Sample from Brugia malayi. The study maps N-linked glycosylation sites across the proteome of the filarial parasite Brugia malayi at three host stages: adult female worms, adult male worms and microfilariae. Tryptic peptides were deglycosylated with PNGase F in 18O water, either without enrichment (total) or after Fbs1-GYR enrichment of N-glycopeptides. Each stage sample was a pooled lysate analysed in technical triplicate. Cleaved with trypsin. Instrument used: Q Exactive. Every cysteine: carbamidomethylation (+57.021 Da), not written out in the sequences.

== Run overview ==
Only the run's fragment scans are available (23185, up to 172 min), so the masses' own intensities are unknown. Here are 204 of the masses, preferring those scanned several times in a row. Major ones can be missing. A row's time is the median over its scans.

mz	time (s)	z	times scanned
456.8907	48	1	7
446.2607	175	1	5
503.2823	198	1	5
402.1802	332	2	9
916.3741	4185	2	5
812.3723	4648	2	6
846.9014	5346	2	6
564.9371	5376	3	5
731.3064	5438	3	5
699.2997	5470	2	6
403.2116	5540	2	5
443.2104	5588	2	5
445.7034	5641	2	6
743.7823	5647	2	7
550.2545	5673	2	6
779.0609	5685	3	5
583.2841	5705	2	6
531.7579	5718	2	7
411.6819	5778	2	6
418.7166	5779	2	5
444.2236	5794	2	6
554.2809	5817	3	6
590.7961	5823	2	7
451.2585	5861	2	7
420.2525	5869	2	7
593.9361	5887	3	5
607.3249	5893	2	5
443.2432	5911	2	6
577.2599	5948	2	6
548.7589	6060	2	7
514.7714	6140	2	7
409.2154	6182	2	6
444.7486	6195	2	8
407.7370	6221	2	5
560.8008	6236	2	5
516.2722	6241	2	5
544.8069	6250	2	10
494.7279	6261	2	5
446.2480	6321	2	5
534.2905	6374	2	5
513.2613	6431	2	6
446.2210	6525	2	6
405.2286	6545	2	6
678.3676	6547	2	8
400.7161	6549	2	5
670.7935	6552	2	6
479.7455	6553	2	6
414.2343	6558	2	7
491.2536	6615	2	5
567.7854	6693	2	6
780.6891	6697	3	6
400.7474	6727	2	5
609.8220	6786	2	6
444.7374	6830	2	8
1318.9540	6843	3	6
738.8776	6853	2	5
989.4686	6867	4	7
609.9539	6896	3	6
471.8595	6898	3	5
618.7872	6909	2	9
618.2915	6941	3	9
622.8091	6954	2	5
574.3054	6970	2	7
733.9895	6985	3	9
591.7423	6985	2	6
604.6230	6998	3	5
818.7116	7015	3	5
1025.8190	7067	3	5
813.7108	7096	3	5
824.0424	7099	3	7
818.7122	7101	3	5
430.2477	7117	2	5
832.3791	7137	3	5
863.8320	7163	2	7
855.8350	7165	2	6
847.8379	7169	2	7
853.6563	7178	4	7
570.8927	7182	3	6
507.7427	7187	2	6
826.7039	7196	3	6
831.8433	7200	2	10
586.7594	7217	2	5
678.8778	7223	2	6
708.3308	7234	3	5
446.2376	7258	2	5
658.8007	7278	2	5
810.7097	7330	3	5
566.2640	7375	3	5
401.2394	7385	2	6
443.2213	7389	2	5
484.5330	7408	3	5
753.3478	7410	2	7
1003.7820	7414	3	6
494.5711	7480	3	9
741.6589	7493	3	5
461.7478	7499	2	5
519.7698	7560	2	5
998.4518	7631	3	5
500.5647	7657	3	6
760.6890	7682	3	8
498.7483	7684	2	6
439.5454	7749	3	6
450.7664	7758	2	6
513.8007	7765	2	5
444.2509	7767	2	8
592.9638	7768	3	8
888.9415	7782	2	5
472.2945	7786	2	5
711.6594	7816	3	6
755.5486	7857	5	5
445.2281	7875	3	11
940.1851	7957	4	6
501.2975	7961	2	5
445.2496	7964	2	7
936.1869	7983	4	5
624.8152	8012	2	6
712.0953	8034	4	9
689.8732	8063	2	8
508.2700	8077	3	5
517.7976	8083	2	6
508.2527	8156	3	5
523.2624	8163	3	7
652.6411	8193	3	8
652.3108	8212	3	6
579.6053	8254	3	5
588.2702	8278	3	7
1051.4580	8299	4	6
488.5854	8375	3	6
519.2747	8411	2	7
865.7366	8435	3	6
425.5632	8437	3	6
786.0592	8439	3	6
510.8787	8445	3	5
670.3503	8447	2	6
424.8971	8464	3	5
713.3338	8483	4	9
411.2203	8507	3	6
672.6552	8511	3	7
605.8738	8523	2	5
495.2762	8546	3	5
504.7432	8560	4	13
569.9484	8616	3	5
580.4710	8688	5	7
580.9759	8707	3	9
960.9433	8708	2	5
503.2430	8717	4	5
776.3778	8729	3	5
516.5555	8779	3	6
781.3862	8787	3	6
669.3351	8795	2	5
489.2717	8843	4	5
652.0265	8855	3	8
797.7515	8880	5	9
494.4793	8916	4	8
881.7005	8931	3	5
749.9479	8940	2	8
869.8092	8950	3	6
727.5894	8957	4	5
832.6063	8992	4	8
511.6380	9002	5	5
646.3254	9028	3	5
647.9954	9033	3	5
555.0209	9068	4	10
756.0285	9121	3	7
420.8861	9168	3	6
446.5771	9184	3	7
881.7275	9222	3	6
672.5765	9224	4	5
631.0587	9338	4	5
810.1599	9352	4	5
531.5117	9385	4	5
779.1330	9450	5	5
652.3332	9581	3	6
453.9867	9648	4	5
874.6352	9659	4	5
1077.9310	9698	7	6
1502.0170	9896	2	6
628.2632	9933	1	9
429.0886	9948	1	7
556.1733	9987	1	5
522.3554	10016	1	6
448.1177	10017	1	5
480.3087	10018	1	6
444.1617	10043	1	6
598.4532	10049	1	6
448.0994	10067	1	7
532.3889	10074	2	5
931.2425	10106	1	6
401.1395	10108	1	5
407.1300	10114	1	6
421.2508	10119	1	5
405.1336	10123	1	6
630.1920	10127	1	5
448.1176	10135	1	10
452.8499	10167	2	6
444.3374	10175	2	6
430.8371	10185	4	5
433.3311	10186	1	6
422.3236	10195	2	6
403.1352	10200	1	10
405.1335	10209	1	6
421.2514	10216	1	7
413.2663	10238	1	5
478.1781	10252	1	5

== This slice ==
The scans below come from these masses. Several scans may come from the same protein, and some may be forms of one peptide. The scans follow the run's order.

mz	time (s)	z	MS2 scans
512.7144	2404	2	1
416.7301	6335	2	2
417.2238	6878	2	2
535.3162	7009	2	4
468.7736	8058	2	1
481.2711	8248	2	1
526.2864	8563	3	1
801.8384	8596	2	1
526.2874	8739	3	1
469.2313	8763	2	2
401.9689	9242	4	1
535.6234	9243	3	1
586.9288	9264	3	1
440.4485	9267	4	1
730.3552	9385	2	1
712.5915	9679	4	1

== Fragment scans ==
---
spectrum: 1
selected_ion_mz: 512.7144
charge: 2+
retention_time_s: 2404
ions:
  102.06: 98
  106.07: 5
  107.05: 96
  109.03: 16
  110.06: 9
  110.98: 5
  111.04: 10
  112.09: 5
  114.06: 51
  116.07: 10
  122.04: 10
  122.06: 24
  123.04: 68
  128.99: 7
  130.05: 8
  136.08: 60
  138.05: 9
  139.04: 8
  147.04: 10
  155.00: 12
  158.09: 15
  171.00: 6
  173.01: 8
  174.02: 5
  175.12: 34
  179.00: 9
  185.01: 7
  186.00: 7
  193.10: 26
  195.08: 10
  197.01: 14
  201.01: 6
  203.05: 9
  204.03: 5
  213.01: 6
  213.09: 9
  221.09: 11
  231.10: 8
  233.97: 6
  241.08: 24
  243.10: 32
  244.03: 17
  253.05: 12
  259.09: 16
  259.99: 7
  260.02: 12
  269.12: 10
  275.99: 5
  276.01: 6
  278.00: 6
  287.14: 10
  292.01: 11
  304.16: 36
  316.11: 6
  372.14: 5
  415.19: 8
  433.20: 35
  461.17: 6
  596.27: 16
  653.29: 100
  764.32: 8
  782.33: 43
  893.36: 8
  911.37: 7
Call: (ac)-AEEGYEER
ID confidence: 0.99
From: Probable histone-binding protein lin-53 (bma-lin-53, A0A0K0IYK4)
Peak labels:
102.06: E immonium
112.09: R-NH3 immonium
114.06: b1
136.08: Y immonium
158.09: y1-NH3
175.12: y1
243.10: b2
287.14: y2-NH3
304.16: y2
316.11: int(EEG)
372.14: b3
415.19: y3-H2O
433.20: y3
596.27: y4
653.29: y5
764.32: y6-H2O
782.33: y6
893.36: y7-H2O
911.37: y7

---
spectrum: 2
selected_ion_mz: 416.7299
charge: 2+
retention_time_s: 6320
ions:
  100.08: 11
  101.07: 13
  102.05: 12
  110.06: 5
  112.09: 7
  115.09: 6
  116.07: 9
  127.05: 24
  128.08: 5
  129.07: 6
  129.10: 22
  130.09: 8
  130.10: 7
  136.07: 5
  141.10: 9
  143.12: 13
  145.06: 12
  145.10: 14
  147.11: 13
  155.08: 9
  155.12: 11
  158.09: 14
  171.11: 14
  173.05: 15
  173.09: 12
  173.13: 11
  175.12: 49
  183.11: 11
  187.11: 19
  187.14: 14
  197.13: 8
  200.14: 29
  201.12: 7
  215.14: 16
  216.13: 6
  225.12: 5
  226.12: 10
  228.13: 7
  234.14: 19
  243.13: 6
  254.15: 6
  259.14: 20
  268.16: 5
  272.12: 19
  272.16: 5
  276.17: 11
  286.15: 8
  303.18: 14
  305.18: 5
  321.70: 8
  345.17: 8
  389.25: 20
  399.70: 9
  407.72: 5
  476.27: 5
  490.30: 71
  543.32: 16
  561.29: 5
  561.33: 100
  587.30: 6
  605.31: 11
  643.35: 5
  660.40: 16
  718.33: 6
Call: GDVATLTR
ID confidence: 0.99
From: BMA-TAG-18 (Bma-tag-18, A0A0J9XTB8)
Peak labels:
112.09: R-NH3 immonium
143.12: int(VA-CO)
145.06: a2
145.10: int(AT-CO)
155.08: int(AT-H2O)
158.09: y1-NH3
171.11: int(VA)
173.05: b2
173.09: int(AT)
175.12: y1
187.14: int(TL-CO)
197.13: int(TL-H2O)
215.14: int(TL)
254.15: int(VAT-H2O)
259.14: y2-NH3
272.12: b3
272.16: int(VAT)
276.17: y2
321.70: y6-H2O^2
389.25: y3
407.72: precursor-H2O^2
490.30: y4
543.32: y5-H2O
561.33: y5
660.40: y6

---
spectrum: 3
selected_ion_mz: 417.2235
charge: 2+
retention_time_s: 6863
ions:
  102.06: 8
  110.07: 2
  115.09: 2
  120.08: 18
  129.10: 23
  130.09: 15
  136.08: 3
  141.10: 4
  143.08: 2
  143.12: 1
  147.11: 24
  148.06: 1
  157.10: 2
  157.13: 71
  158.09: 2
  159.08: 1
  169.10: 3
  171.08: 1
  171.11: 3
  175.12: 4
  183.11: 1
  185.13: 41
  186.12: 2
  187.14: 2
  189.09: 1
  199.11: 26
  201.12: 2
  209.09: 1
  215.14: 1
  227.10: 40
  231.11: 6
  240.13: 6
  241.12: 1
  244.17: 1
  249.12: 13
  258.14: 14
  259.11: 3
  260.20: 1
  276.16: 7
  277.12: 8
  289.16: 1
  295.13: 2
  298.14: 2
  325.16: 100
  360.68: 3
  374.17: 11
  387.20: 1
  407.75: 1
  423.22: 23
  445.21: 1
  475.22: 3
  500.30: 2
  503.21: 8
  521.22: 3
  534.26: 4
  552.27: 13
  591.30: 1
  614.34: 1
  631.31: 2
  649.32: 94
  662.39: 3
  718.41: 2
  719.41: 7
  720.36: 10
Call: LAPEFEK
ID confidence: 0.99
From: Protein disulfide-isomerase (Bma-pdi-3, A0A0J9Y434)
Peak labels:
102.06: E immonium
120.08: F immonium
129.10: y1-H2O
130.09: y1-NH3
141.10: int(AP-CO)
147.11: y1
157.13: a2
169.10: int(AP)
185.13: b2
199.11: int(PE-CO)
209.09: int(PE-H2O)
227.10: int(PE)
249.12: int(EF-CO)
258.14: y2-H2O
259.11: int(EF-H2O)
276.16: y2
277.12: int(EF)
298.14: int(APE)
325.16: y5^2
360.68: y6^2
374.17: int(PEF)
423.22: y3
445.21: int(APEF)
503.21: int(PEFE)
534.26: y4-H2O
552.27: y4
631.31: y5-H2O
649.32: y5
720.36: y6

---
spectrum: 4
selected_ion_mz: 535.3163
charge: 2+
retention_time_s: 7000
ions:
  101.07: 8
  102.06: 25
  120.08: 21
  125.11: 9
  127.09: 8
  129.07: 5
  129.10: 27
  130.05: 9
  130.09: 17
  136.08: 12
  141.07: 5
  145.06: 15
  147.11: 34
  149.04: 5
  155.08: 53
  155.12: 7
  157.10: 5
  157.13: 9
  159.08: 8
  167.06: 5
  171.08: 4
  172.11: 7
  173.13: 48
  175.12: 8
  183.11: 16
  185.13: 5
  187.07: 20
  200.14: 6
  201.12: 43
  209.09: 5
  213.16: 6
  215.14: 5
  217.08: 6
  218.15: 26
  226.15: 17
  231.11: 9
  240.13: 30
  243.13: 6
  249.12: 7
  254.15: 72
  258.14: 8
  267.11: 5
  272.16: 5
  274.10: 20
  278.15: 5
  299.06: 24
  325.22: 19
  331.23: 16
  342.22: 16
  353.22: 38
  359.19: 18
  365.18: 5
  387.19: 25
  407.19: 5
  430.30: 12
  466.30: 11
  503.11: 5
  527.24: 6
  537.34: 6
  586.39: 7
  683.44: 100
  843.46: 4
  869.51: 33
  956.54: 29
Call: LSGEPGVVIAK
ID confidence: 0.99
From: Protein disulfide-isomerase (Bma-pdi-3, A0A0J9Y434)
Peak labels:
102.06: E immonium
127.09: int(PG-CO)
129.10: y1-H2O
130.09: y1-NH3
145.06: int(SG)
147.11: y1
155.08: int(PG)
157.10: int(GV)
157.13: int(IA-CO)
159.08: int(GE-CO)
173.13: a2
183.11: b2-H2O
185.13: int(IA)
187.07: int(GE)
200.14: y2-H2O
201.12: b2
213.16: int(VI)
218.15: y2
240.13: b3-H2O
254.15: int(PGV)
258.14: b3
274.10: int(SGE)
331.23: y3
342.22: y7^2
353.22: int(PGVV)
359.19: a4
387.19: b4
430.30: y4
466.30: int(PGVVI)
537.34: int(PGVVIA)
586.39: y6
683.44: y7
869.51: y9
956.54: y10

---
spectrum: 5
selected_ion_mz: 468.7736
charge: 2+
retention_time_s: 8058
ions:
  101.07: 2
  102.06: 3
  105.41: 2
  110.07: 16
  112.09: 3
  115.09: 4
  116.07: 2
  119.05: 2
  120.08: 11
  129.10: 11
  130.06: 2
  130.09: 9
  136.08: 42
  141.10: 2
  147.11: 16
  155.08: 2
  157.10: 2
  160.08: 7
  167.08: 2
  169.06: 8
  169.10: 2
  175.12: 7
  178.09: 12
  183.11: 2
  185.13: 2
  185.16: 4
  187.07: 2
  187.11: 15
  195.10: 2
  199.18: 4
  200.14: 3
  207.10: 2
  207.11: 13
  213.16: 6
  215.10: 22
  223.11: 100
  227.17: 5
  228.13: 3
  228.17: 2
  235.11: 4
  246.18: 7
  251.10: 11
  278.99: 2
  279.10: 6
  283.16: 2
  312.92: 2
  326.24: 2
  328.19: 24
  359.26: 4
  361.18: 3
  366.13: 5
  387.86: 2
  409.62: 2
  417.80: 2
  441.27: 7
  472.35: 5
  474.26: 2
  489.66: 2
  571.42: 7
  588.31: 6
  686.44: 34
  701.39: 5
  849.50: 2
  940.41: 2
Call: SYDVLLVK
ID confidence: 0.99
From: Protein disulfide-isomerase (Bma-pdi-3, A0A0J9Y434)
Peak labels:
129.10: y1-H2O
130.09: y1-NH3
136.08: Y immonium
147.11: y1
185.16: int(VL-CO)
187.11: int(DV-CO)
199.18: int(LL-CO)
213.16: int(VL)
215.10: int(DV)
223.11: a2
227.17: int(LL)
228.17: y2-H2O
246.18: y2
251.10: b2
279.10: int(YD)
326.24: int(VLL)
328.19: int(DVL)
359.26: y3
366.13: b3
441.27: int(DVLL)
472.35: y4
571.42: y5
686.44: y6
849.50: y7
Probably co-isolated: SFINLADR, 2+, precursor 468.25. Ions: y1 175.12, b2 235.11, y3 361.18, y4 474.26, y5 588.31, y6 701.39

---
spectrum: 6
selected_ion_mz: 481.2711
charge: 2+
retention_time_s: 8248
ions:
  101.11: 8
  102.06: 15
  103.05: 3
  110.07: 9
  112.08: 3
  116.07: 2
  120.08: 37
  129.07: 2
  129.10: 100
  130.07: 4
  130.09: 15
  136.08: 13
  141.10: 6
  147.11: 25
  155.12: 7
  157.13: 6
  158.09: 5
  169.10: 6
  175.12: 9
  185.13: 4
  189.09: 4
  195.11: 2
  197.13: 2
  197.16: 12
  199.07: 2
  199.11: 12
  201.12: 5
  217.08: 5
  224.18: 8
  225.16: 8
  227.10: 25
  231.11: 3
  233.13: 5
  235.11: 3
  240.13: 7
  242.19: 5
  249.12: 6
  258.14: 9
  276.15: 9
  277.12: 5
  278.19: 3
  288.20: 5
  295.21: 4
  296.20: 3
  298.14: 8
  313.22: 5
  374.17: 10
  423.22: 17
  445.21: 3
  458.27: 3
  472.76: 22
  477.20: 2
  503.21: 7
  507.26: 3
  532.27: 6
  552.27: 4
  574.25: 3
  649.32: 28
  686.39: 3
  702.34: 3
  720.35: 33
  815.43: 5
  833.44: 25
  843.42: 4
Compared with scan 3, this peptide measures about 128.10 Da heavier. Shared peaks include that scan's y1, y2, y3, y4, y5 and y6. Shifted by that mass: scan 3's b2 to 313.22 (b3 here).
Call: KLAPEFEK
ID confidence: 0.99
From: Protein disulfide-isomerase (Bma-pdi-3, A0A0J9Y434)
Peak labels:
101.11: a1
102.06: E immonium
120.08: F immonium
129.10: y1-H2O
130.09: y1-NH3
141.10: int(AP-CO)
147.11: y1
157.13: int(LA-CO)
169.10: int(AP)
185.13: int(LA)
197.13: b4-NH3^2
199.11: int(PE-CO)
224.18: b2-H2O
225.16: b2-NH3
227.10: int(PE)
242.19: b2
249.12: int(EF-CO)
258.14: y2-H2O
276.15: y2
277.12: int(EF)
295.21: b3-H2O
296.20: b3-NH3
298.14: int(APE)
313.22: b3
374.17: int(PEF)
423.22: y3
445.21: int(APEF)
472.76: precursor-NH3^2
503.21: int(PEFE)
552.27: y4
649.32: y5
686.39: b6
702.34: y6-H2O
720.35: y6
815.43: b7
833.44: y7

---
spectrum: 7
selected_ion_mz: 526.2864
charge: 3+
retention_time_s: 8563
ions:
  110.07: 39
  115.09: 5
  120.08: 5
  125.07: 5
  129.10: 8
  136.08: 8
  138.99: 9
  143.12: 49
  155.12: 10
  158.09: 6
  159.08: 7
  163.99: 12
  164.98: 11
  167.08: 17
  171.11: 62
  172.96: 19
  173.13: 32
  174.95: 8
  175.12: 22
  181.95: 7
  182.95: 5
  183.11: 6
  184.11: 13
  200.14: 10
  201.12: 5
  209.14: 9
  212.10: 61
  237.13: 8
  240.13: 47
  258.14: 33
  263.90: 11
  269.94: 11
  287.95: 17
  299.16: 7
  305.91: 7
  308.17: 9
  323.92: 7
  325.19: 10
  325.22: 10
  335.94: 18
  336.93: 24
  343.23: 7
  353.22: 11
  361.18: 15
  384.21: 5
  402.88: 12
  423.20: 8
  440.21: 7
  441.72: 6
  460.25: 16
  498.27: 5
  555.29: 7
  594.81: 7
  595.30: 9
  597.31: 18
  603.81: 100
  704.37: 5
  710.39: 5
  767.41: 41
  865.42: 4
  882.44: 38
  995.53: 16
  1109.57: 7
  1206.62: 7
Call: VASIPNLDGIHVGER
ID confidence: 0.99
From: BMA-TAG-18 (Bma-tag-18, A0A0J9XTB8)
Peak labels:
110.07: H immonium
143.12: a2
158.09: y1-NH3
159.08: int(AS)
171.11: b2
173.13: int(SI-CO)
175.12: y1
183.11: int(SI-H2O)
184.11: int(PN-CO)
201.12: int(SI)
209.14: int(HV-CO)
212.10: int(PN)
237.13: int(HV)
240.13: b3-H2O
258.14: b3
299.16: y5^2
308.17: int(GIH)
325.19: int(IPN)
353.22: b4-H2O
361.18: y3
384.21: y7^2
423.20: int(DGIH)
440.21: int(PNLD)
441.72: y8^2
460.25: y4
498.27: y9^2
555.29: y10^2
594.81: y11-H2O^2
595.30: y11-NH3^2
597.31: y5
603.81: y11^2
710.39: y6
767.41: y7
865.42: y8-NH3
882.44: y8
995.53: y9
1109.57: y10
1206.62: y11

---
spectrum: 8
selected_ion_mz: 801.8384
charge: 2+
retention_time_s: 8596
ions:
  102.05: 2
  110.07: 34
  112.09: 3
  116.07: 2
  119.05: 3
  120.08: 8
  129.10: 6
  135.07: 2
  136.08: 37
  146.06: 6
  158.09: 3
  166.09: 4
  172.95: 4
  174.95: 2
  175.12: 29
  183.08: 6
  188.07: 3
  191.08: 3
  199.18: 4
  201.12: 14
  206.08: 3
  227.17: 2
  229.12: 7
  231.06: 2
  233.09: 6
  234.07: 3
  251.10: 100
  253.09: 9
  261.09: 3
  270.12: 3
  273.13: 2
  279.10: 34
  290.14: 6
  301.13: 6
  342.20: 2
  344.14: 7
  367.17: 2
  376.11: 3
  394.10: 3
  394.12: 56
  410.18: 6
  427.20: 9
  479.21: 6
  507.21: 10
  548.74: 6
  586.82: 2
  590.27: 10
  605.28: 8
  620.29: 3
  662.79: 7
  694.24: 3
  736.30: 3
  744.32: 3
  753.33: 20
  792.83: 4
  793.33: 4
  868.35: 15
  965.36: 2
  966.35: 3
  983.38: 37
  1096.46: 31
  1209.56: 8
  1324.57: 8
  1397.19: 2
Call: DYDLLDDYYHDR
ID confidence: 0.99
From: BMA-TAG-18 (Bma-tag-18, A0A0J9XTB8)
Peak labels:
110.07: H immonium
112.09: R-NH3 immonium
136.08: Y immonium
158.09: y1-NH3
175.12: y1
199.18: int(LL-CO)
201.12: int(DL-CO)
227.17: int(LL)
229.12: int(DL)
231.06: int(DD)
251.10: a2
253.09: int(HD)
261.09: b2-H2O
273.13: int(YH-CO)
279.10: b2
290.14: y2
301.13: int(YH)
342.20: int(DLL)
344.14: int(LDD)
376.11: b3-H2O
394.12: b3
410.18: y3-NH3
427.20: y3
479.21: a4
507.21: b4
548.74: y8^2
590.27: y4
605.28: y9^2
620.29: b5
662.79: y10^2
736.30: y5-NH3
744.32: y11^2
753.33: y5
792.83: precursor-H2O^2
793.33: precursor-NH3^2
868.35: y6
965.36: y7-H2O
966.35: y7-NH3
983.38: y7
1096.46: y8
1209.56: y9
1324.57: y10

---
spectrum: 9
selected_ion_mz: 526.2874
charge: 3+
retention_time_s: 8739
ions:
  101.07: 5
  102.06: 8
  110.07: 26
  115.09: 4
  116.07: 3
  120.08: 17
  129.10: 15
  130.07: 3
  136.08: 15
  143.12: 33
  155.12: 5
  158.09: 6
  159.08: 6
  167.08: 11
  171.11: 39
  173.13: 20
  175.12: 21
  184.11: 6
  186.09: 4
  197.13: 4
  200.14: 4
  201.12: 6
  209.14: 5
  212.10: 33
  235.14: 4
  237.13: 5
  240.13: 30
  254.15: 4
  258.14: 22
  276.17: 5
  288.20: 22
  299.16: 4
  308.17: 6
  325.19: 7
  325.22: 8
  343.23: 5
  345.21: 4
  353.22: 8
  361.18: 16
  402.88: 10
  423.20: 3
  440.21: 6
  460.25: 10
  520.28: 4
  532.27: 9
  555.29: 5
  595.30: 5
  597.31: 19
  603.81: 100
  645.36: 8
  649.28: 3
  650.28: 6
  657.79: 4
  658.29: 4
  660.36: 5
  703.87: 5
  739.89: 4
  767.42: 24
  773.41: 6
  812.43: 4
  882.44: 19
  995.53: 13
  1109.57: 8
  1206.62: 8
Same precursor as scan 7, but 3 min later. The peaks in common include scan 7's y5^2, y7, y8, y9, y10, y10^2, y11 and y11^2.
Call: VASIPNLDGIHVGER
ID confidence: 0.99
From: BMA-TAG-18 (Bma-tag-18, A0A0J9XTB8)
Peak labels:
102.06: E immonium
110.07: H immonium
143.12: a2
158.09: y1-NH3
159.08: int(AS)
171.11: b2
173.13: int(SI-CO)
175.12: y1
184.11: int(PN-CO)
201.12: int(SI)
209.14: int(HV-CO)
212.10: int(PN)
237.13: int(HV)
240.13: b3-H2O
258.14: b3
299.16: y5^2
308.17: int(GIH)
325.19: int(IPN)
353.22: b4-H2O
361.18: y3
423.20: int(DGIH)
440.21: int(PNLD)
460.25: y4
520.28: precursor-H2O^3
555.29: y10^2
595.30: y11-NH3^2
597.31: y5
603.81: y11^2
660.36: y12^2
703.87: y13^2
767.42: y7
882.44: y8
995.53: y9
1109.57: y10
1206.62: y11

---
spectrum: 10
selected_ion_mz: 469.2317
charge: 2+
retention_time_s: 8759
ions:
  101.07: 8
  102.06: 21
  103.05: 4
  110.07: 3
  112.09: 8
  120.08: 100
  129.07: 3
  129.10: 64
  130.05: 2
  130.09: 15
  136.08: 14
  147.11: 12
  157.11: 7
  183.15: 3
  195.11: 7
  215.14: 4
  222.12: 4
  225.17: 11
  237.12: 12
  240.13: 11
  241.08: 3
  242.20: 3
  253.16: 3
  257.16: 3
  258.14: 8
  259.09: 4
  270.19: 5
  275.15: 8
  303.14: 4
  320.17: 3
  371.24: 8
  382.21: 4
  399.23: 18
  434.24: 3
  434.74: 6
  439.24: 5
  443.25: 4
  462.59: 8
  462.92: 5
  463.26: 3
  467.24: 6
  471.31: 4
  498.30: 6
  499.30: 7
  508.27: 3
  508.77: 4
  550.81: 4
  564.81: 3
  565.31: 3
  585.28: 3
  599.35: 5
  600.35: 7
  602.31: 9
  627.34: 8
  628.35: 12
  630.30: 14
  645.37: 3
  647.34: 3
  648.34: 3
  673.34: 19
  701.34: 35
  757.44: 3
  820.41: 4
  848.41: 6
Call: RYFYAFA
ID confidence: 0.98
From: BMA-TAG-18 (Bma-tag-18, A0A0J9XTB8)
Peak labels:
112.09: R-NH3 immonium
120.08: F immonium
136.08: Y immonium
237.12: y2
303.14: b2-NH3
320.17: b2
439.24: a3
467.24: b3
602.31: a4
630.30: b4
673.34: a5
701.34: b5
820.41: a6
848.41: b6

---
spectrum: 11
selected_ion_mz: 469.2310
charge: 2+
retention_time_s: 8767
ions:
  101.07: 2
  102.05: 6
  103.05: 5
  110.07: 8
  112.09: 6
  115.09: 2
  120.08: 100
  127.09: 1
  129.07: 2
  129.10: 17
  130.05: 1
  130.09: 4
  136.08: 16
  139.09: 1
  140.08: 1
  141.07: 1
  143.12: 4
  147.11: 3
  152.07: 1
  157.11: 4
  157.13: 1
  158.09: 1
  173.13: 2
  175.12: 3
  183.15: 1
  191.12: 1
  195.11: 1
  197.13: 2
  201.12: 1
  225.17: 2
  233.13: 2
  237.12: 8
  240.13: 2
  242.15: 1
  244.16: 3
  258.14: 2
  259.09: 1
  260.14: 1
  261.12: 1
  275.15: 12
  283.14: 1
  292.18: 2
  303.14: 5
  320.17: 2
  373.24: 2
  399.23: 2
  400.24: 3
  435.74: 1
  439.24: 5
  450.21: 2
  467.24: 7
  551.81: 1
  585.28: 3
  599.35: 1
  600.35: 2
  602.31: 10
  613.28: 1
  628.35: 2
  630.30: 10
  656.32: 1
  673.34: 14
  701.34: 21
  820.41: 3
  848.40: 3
The same precursor as scan 10 and at about the same time. Recurring here: scan 10's b2, b3, b4, b5, b6 and y2.
Call: RYFYAFA
ID confidence: 0.98
From: BMA-TAG-18 (Bma-tag-18, A0A0J9XTB8)
Peak labels:
112.09: R-NH3 immonium
120.08: F immonium
136.08: Y immonium
237.12: y2
292.18: a2
303.14: b2-NH3
320.17: b2
439.24: a3
450.21: b3-NH3
467.24: b3
602.31: a4
613.28: b4-NH3
630.30: b4
673.34: a5
701.34: b5
820.41: a6
848.40: b6

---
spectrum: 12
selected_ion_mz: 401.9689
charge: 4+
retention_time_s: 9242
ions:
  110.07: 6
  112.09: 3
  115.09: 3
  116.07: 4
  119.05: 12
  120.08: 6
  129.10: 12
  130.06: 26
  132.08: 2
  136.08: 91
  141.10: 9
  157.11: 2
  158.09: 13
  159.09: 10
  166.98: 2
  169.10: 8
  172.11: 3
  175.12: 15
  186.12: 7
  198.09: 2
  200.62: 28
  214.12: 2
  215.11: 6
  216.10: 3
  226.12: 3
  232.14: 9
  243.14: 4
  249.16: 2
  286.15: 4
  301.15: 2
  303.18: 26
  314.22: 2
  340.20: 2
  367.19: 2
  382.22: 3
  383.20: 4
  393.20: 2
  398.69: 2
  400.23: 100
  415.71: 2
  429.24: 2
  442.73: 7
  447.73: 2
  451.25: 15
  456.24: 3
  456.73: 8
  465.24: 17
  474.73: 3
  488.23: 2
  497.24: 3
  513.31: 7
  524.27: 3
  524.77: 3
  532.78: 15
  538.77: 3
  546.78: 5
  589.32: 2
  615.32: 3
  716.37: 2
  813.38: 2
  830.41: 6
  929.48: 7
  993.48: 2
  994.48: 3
Call: KGKDWTNVYLPAGR
ID confidence: 0.99
From: BMA-TAG-18 (Bma-tag-18, A0A0J9XTB8)
Peak labels:
112.09: R-NH3 immonium
136.08: Y immonium
157.11: y1-H2O
158.09: y1-NH3
159.09: W immonium
169.10: b2-NH3
175.12: y1
186.12: b2
198.09: int(TN-H2O)
200.62: y4^2
214.12: int(NV)
215.11: y2-NH3
216.10: int(TN)
226.12: int(PAG)
232.14: y2
286.15: y3-NH3
301.15: int(GKD)
303.18: y3
314.22: b3
382.22: y4-H2O
383.20: y4-NH3
400.23: y4
415.71: b7^2
429.24: b4
456.24: b8-H2O^2
456.73: b8-NH3^2
465.24: b8^2
513.31: y5
546.78: b9^2
615.32: b5
716.37: b6
813.38: b7-NH3
830.41: b7
929.48: b8

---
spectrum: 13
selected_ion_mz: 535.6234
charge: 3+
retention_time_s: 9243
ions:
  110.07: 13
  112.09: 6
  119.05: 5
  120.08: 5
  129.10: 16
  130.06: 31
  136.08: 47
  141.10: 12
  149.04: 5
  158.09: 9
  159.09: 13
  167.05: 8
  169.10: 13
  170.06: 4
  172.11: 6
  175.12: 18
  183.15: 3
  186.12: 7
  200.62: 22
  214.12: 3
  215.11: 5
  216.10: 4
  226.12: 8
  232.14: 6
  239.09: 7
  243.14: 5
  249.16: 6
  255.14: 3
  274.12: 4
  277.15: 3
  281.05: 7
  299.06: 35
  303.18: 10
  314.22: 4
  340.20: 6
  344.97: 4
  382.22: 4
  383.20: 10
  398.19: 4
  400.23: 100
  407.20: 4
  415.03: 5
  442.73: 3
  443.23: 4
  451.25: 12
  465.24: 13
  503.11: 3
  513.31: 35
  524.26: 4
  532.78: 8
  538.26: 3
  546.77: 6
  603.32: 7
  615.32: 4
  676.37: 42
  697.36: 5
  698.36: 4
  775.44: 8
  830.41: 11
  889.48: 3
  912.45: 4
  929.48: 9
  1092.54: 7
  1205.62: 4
The same neutral mass as scan 12, in a different charge state and at about the same time. Recurring here: scan 12's b8^2, b9^2, y1, y2, y3, y4, y4^2 and y5.
Call: KGKDWTNVYLPAGR
ID confidence: 0.99
From: BMA-TAG-18 (Bma-tag-18, A0A0J9XTB8)
Peak labels:
112.09: R-NH3 immonium
136.08: Y immonium
158.09: y1-NH3
159.09: W immonium
169.10: b2-NH3
175.12: y1
186.12: b2
200.62: y4^2
214.12: int(NV)
215.11: y2-NH3
216.10: int(TN)
226.12: int(PAG)
232.14: y2
249.16: int(YL-CO)
277.15: int(YL)
303.18: y3
314.22: b3
382.22: y4-H2O
383.20: y4-NH3
400.23: y4
407.20: b7-NH3^2
465.24: b8^2
513.31: y5
538.26: b9-NH3^2
546.77: b9^2
603.32: b10^2
615.32: b5
676.37: y6
698.36: b6-H2O
775.44: y7
830.41: b7
889.48: y8
912.45: b8-NH3
929.48: b8
1092.54: b9
1205.62: b10

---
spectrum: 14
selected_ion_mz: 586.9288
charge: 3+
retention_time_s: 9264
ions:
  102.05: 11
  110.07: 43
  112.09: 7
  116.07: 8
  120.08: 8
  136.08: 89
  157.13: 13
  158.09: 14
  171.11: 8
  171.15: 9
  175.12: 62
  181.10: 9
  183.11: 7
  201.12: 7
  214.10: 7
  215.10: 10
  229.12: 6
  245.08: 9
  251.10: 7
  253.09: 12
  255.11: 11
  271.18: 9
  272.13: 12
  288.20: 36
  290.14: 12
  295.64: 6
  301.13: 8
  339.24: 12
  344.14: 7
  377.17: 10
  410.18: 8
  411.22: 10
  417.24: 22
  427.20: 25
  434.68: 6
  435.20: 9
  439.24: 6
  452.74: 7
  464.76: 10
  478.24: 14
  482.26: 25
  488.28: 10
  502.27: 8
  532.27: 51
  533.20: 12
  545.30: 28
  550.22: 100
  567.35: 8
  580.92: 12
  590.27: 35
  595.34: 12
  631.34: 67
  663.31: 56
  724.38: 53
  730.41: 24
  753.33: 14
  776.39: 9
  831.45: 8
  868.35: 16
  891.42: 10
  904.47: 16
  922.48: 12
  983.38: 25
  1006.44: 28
Compared with scan 8, this peptide measures about 156.10 Da heavier. Shared peaks include that scan's y1, y2, y3, y4, y5, y6 and y7. Shifted by that mass: that scan's b2 to 435.20 (b3 here), b3 to 550.22 (b4 here), b4 to 663.31 (b5 here), b5 to 776.39 (b6 here).
Call: RDYDLLDDYYHDR
ID confidence: 0.99
From: BMA-TAG-18 (Bma-tag-18, A0A0J9XTB8)
Peak labels:
110.07: H immonium
112.09: R-NH3 immonium
136.08: Y immonium
158.09: y1-NH3
175.12: y1
201.12: int(DL-CO)
214.10: y3^2
229.12: int(DL)
253.09: int(HD)
255.11: b2-NH3
272.13: b2
290.14: y2
295.64: y4^2
301.13: int(YH)
344.14: int(LDD)
377.17: y5^2
410.18: y3-NH3
427.20: y3
434.68: y6^2
435.20: b3
533.20: b4-NH3
550.22: b4
580.92: precursor-H2O^3
590.27: y4
663.31: b5
753.33: y5
776.39: b6
868.35: y6
891.42: b7
983.38: y7
1006.44: b8

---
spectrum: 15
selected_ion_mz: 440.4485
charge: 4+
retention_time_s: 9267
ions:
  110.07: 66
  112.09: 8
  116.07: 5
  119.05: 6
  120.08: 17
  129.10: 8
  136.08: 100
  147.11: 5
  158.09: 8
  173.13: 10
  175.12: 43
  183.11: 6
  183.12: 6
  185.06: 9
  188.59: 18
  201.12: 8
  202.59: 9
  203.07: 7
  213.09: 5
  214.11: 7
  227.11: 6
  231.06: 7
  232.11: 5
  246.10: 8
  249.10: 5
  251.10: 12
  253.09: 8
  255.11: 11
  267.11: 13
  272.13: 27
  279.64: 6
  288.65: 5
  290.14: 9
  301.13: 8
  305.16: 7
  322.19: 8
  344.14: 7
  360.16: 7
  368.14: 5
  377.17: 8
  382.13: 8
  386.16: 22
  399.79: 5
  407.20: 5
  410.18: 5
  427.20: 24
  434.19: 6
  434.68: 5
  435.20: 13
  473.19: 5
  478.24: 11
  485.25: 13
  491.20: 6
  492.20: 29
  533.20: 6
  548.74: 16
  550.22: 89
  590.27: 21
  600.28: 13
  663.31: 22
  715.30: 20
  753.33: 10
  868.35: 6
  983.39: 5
Same neutral mass as scan 14, at another charge and at about the same time. Recurring here: scan 14's y3, y3^2, y4, y5, y5^2, y6, y6^2 and y7.
Call: RDYDLLDDYYHDR
ID confidence: 0.99
From: BMA-TAG-18 (Bma-tag-18, A0A0J9XTB8)
Peak labels:
110.07: H immonium
112.09: R-NH3 immonium
136.08: Y immonium
158.09: y1-NH3
175.12: y1
203.07: int(DD-CO)
214.11: y3^2
231.06: int(DD)
253.09: int(HD)
255.11: b2-NH3
272.13: b2
290.14: y2
301.13: int(YH)
344.14: int(LDD)
377.17: y5^2
407.20: a3
410.18: y3-NH3
427.20: y3
434.68: y6^2
435.20: b3
492.20: y7^2
533.20: b4-NH3
548.74: y8^2
550.22: b4
590.27: y4
663.31: b5
753.33: y5
868.35: y6
983.39: y7

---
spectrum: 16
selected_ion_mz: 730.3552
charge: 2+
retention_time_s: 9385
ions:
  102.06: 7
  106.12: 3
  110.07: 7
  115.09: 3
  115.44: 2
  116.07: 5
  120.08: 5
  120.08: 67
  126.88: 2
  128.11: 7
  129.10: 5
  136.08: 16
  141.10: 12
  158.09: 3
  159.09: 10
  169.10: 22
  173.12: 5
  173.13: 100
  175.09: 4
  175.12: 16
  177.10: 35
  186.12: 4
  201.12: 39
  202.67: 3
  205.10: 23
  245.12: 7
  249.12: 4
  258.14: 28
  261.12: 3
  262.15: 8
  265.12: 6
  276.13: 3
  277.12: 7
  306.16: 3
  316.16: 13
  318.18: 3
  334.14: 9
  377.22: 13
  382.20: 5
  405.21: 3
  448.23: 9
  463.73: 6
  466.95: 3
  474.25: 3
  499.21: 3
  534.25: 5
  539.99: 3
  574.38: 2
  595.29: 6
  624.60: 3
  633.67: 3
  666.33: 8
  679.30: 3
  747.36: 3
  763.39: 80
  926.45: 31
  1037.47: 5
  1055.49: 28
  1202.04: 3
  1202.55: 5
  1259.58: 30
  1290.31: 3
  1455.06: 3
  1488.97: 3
Call: SLGFEYPAFWSR
ID confidence: 0.99
From: BMA-TAG-18 (Bma-tag-18, A0A0J9XTB8)
Peak labels:
102.06: E immonium
120.08: F immonium
136.08: Y immonium
141.10: int(PA-CO)
158.09: y1-NH3
159.09: W immonium
169.10: int(PA)
173.13: a2
175.12: y1
177.10: int(GF-CO)
201.12: b2
205.10: int(GF)
245.12: y2-NH3
249.12: int(FE-CO)
258.14: b3
261.12: int(YP)
262.15: y2
277.12: int(FE)
316.16: int(PAF)
318.18: int(LGF)
334.14: int(GFE)
377.22: a4
382.20: y6^2
405.21: b4
448.23: y3
463.73: y7^2
534.25: b5
595.29: y4
666.33: y5
679.30: b6-H2O
763.39: y6
926.45: y7
1037.47: y8-H2O
1055.49: y8
1202.55: y9
1259.58: y10

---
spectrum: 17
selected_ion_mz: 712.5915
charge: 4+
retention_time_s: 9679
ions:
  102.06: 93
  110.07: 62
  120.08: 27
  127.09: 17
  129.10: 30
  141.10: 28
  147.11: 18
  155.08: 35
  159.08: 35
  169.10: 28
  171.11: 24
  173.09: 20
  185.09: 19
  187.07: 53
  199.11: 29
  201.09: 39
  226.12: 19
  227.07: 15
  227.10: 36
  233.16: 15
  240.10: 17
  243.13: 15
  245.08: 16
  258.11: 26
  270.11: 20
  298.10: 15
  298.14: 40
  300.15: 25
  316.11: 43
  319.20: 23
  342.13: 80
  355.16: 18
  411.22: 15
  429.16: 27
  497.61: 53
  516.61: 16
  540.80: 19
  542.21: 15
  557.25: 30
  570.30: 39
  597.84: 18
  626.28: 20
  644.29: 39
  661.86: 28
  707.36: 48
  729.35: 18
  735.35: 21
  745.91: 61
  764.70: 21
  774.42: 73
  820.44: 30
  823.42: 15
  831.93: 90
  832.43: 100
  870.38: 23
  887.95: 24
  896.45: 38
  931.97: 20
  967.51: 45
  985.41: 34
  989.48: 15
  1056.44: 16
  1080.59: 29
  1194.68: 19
Call: IGEEQSPEDAEDGPAELLFIHGGHTAK
ID confidence: 0.99
From: Probable histone-binding protein lin-53 (bma-lin-53, A0A0K0IYK4)
Peak labels:
102.06: E immonium
110.07: H immonium
120.08: F immonium
127.09: int(GP-CO)
129.10: y1-H2O
141.10: int(PA-CO)
147.11: y1
155.08: int(GP)
159.08: int(GE-CO)
169.10: int(PA)
171.11: b2
173.09: int(TA)
185.09: int(SP)
187.07: int(GE)
199.11: int(PE-CO)
201.09: int(AE)
226.12: int(GPA)
227.07: int(ED-H2O)
227.10: int(PE)
240.10: int(EQ-H2O)
243.13: int(EL)
245.08: int(ED)
258.11: int(EQ)
270.11: int(DGP)
298.10: int(GEE-H2O)
298.14: int(PAE)
300.15: b3
316.11: int(GEE)
319.20: y3
342.13: int(PED)
355.16: int(GPAE)
411.22: int(PAEL)
429.16: int(SPED)
497.61: y14^3
516.61: y15^3
540.80: y10^2
542.21: int(PEDAE)
557.25: b5
570.30: y6
626.28: b6-H2O
644.29: b6
661.86: y12^2
707.36: y7
735.35: y21^3
745.91: y14^2
774.42: y15^2
820.44: y8
823.42: y16-NH3^2
831.93: y16^2
832.43: y16^2 iso1
870.38: b8
896.45: y17^2
931.97: y18^2
967.51: y9
985.41: b9
989.48: y19^2
1056.44: b10
1080.59: y10

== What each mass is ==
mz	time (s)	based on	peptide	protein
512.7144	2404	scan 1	(ac)-AEEGYEER	bma-lin-53
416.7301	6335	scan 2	GDVATLTR	Bma-tag-18
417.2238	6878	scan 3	LAPEFEK	Bma-pdi-3
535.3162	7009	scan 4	LSGEPGVVIAK	Bma-pdi-3
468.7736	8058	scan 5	SYDVLLVK	Bma-pdi-3
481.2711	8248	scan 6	KLAPEFEK	Bma-pdi-3
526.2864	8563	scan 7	VASIPNLDGIHVGER	Bma-tag-18
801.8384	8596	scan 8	DYDLLDDYYHDR	Bma-tag-18
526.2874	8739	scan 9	VASIPNLDGIHVGER	Bma-tag-18
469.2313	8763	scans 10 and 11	RYFYAFA	Bma-tag-18
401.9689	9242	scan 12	KGKDWTNVYLPAGR	Bma-tag-18
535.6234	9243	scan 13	KGKDWTNVYLPAGR	Bma-tag-18
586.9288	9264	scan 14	RDYDLLDDYYHDR	Bma-tag-18
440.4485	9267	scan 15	RDYDLLDDYYHDR	Bma-tag-18
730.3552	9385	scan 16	SLGFEYPAFWSR	Bma-tag-18
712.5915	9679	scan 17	IGEEQSPEDAEDGPAELLFIHGGHTAK	bma-lin-53

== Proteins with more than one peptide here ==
- Scans 1 and 17: 2 peptides of Probable histone-binding protein lin-53 (bma-lin-53, A0A0K0IYK4). These scans cover residues 2-9 and 345-371 of its 418 residues.
- Scans 2, 7, 8, 9, 10, 11, 12, 13, 14, 15 and 16: 7 peptides of BMA-TAG-18 (Bma-tag-18, A0A0J9XTB8). These scans cover residues 24-46, 57-69, 97-108, 177-190 and 195-201 of its 201 residues.
- Scans 3, 4, 5 and 6: 4 peptides of Protein disulfide-isomerase (Bma-pdi-3, A0A0J9Y434). These scans cover residues 44-51, 62-69 and 416-426 of its 497 residues.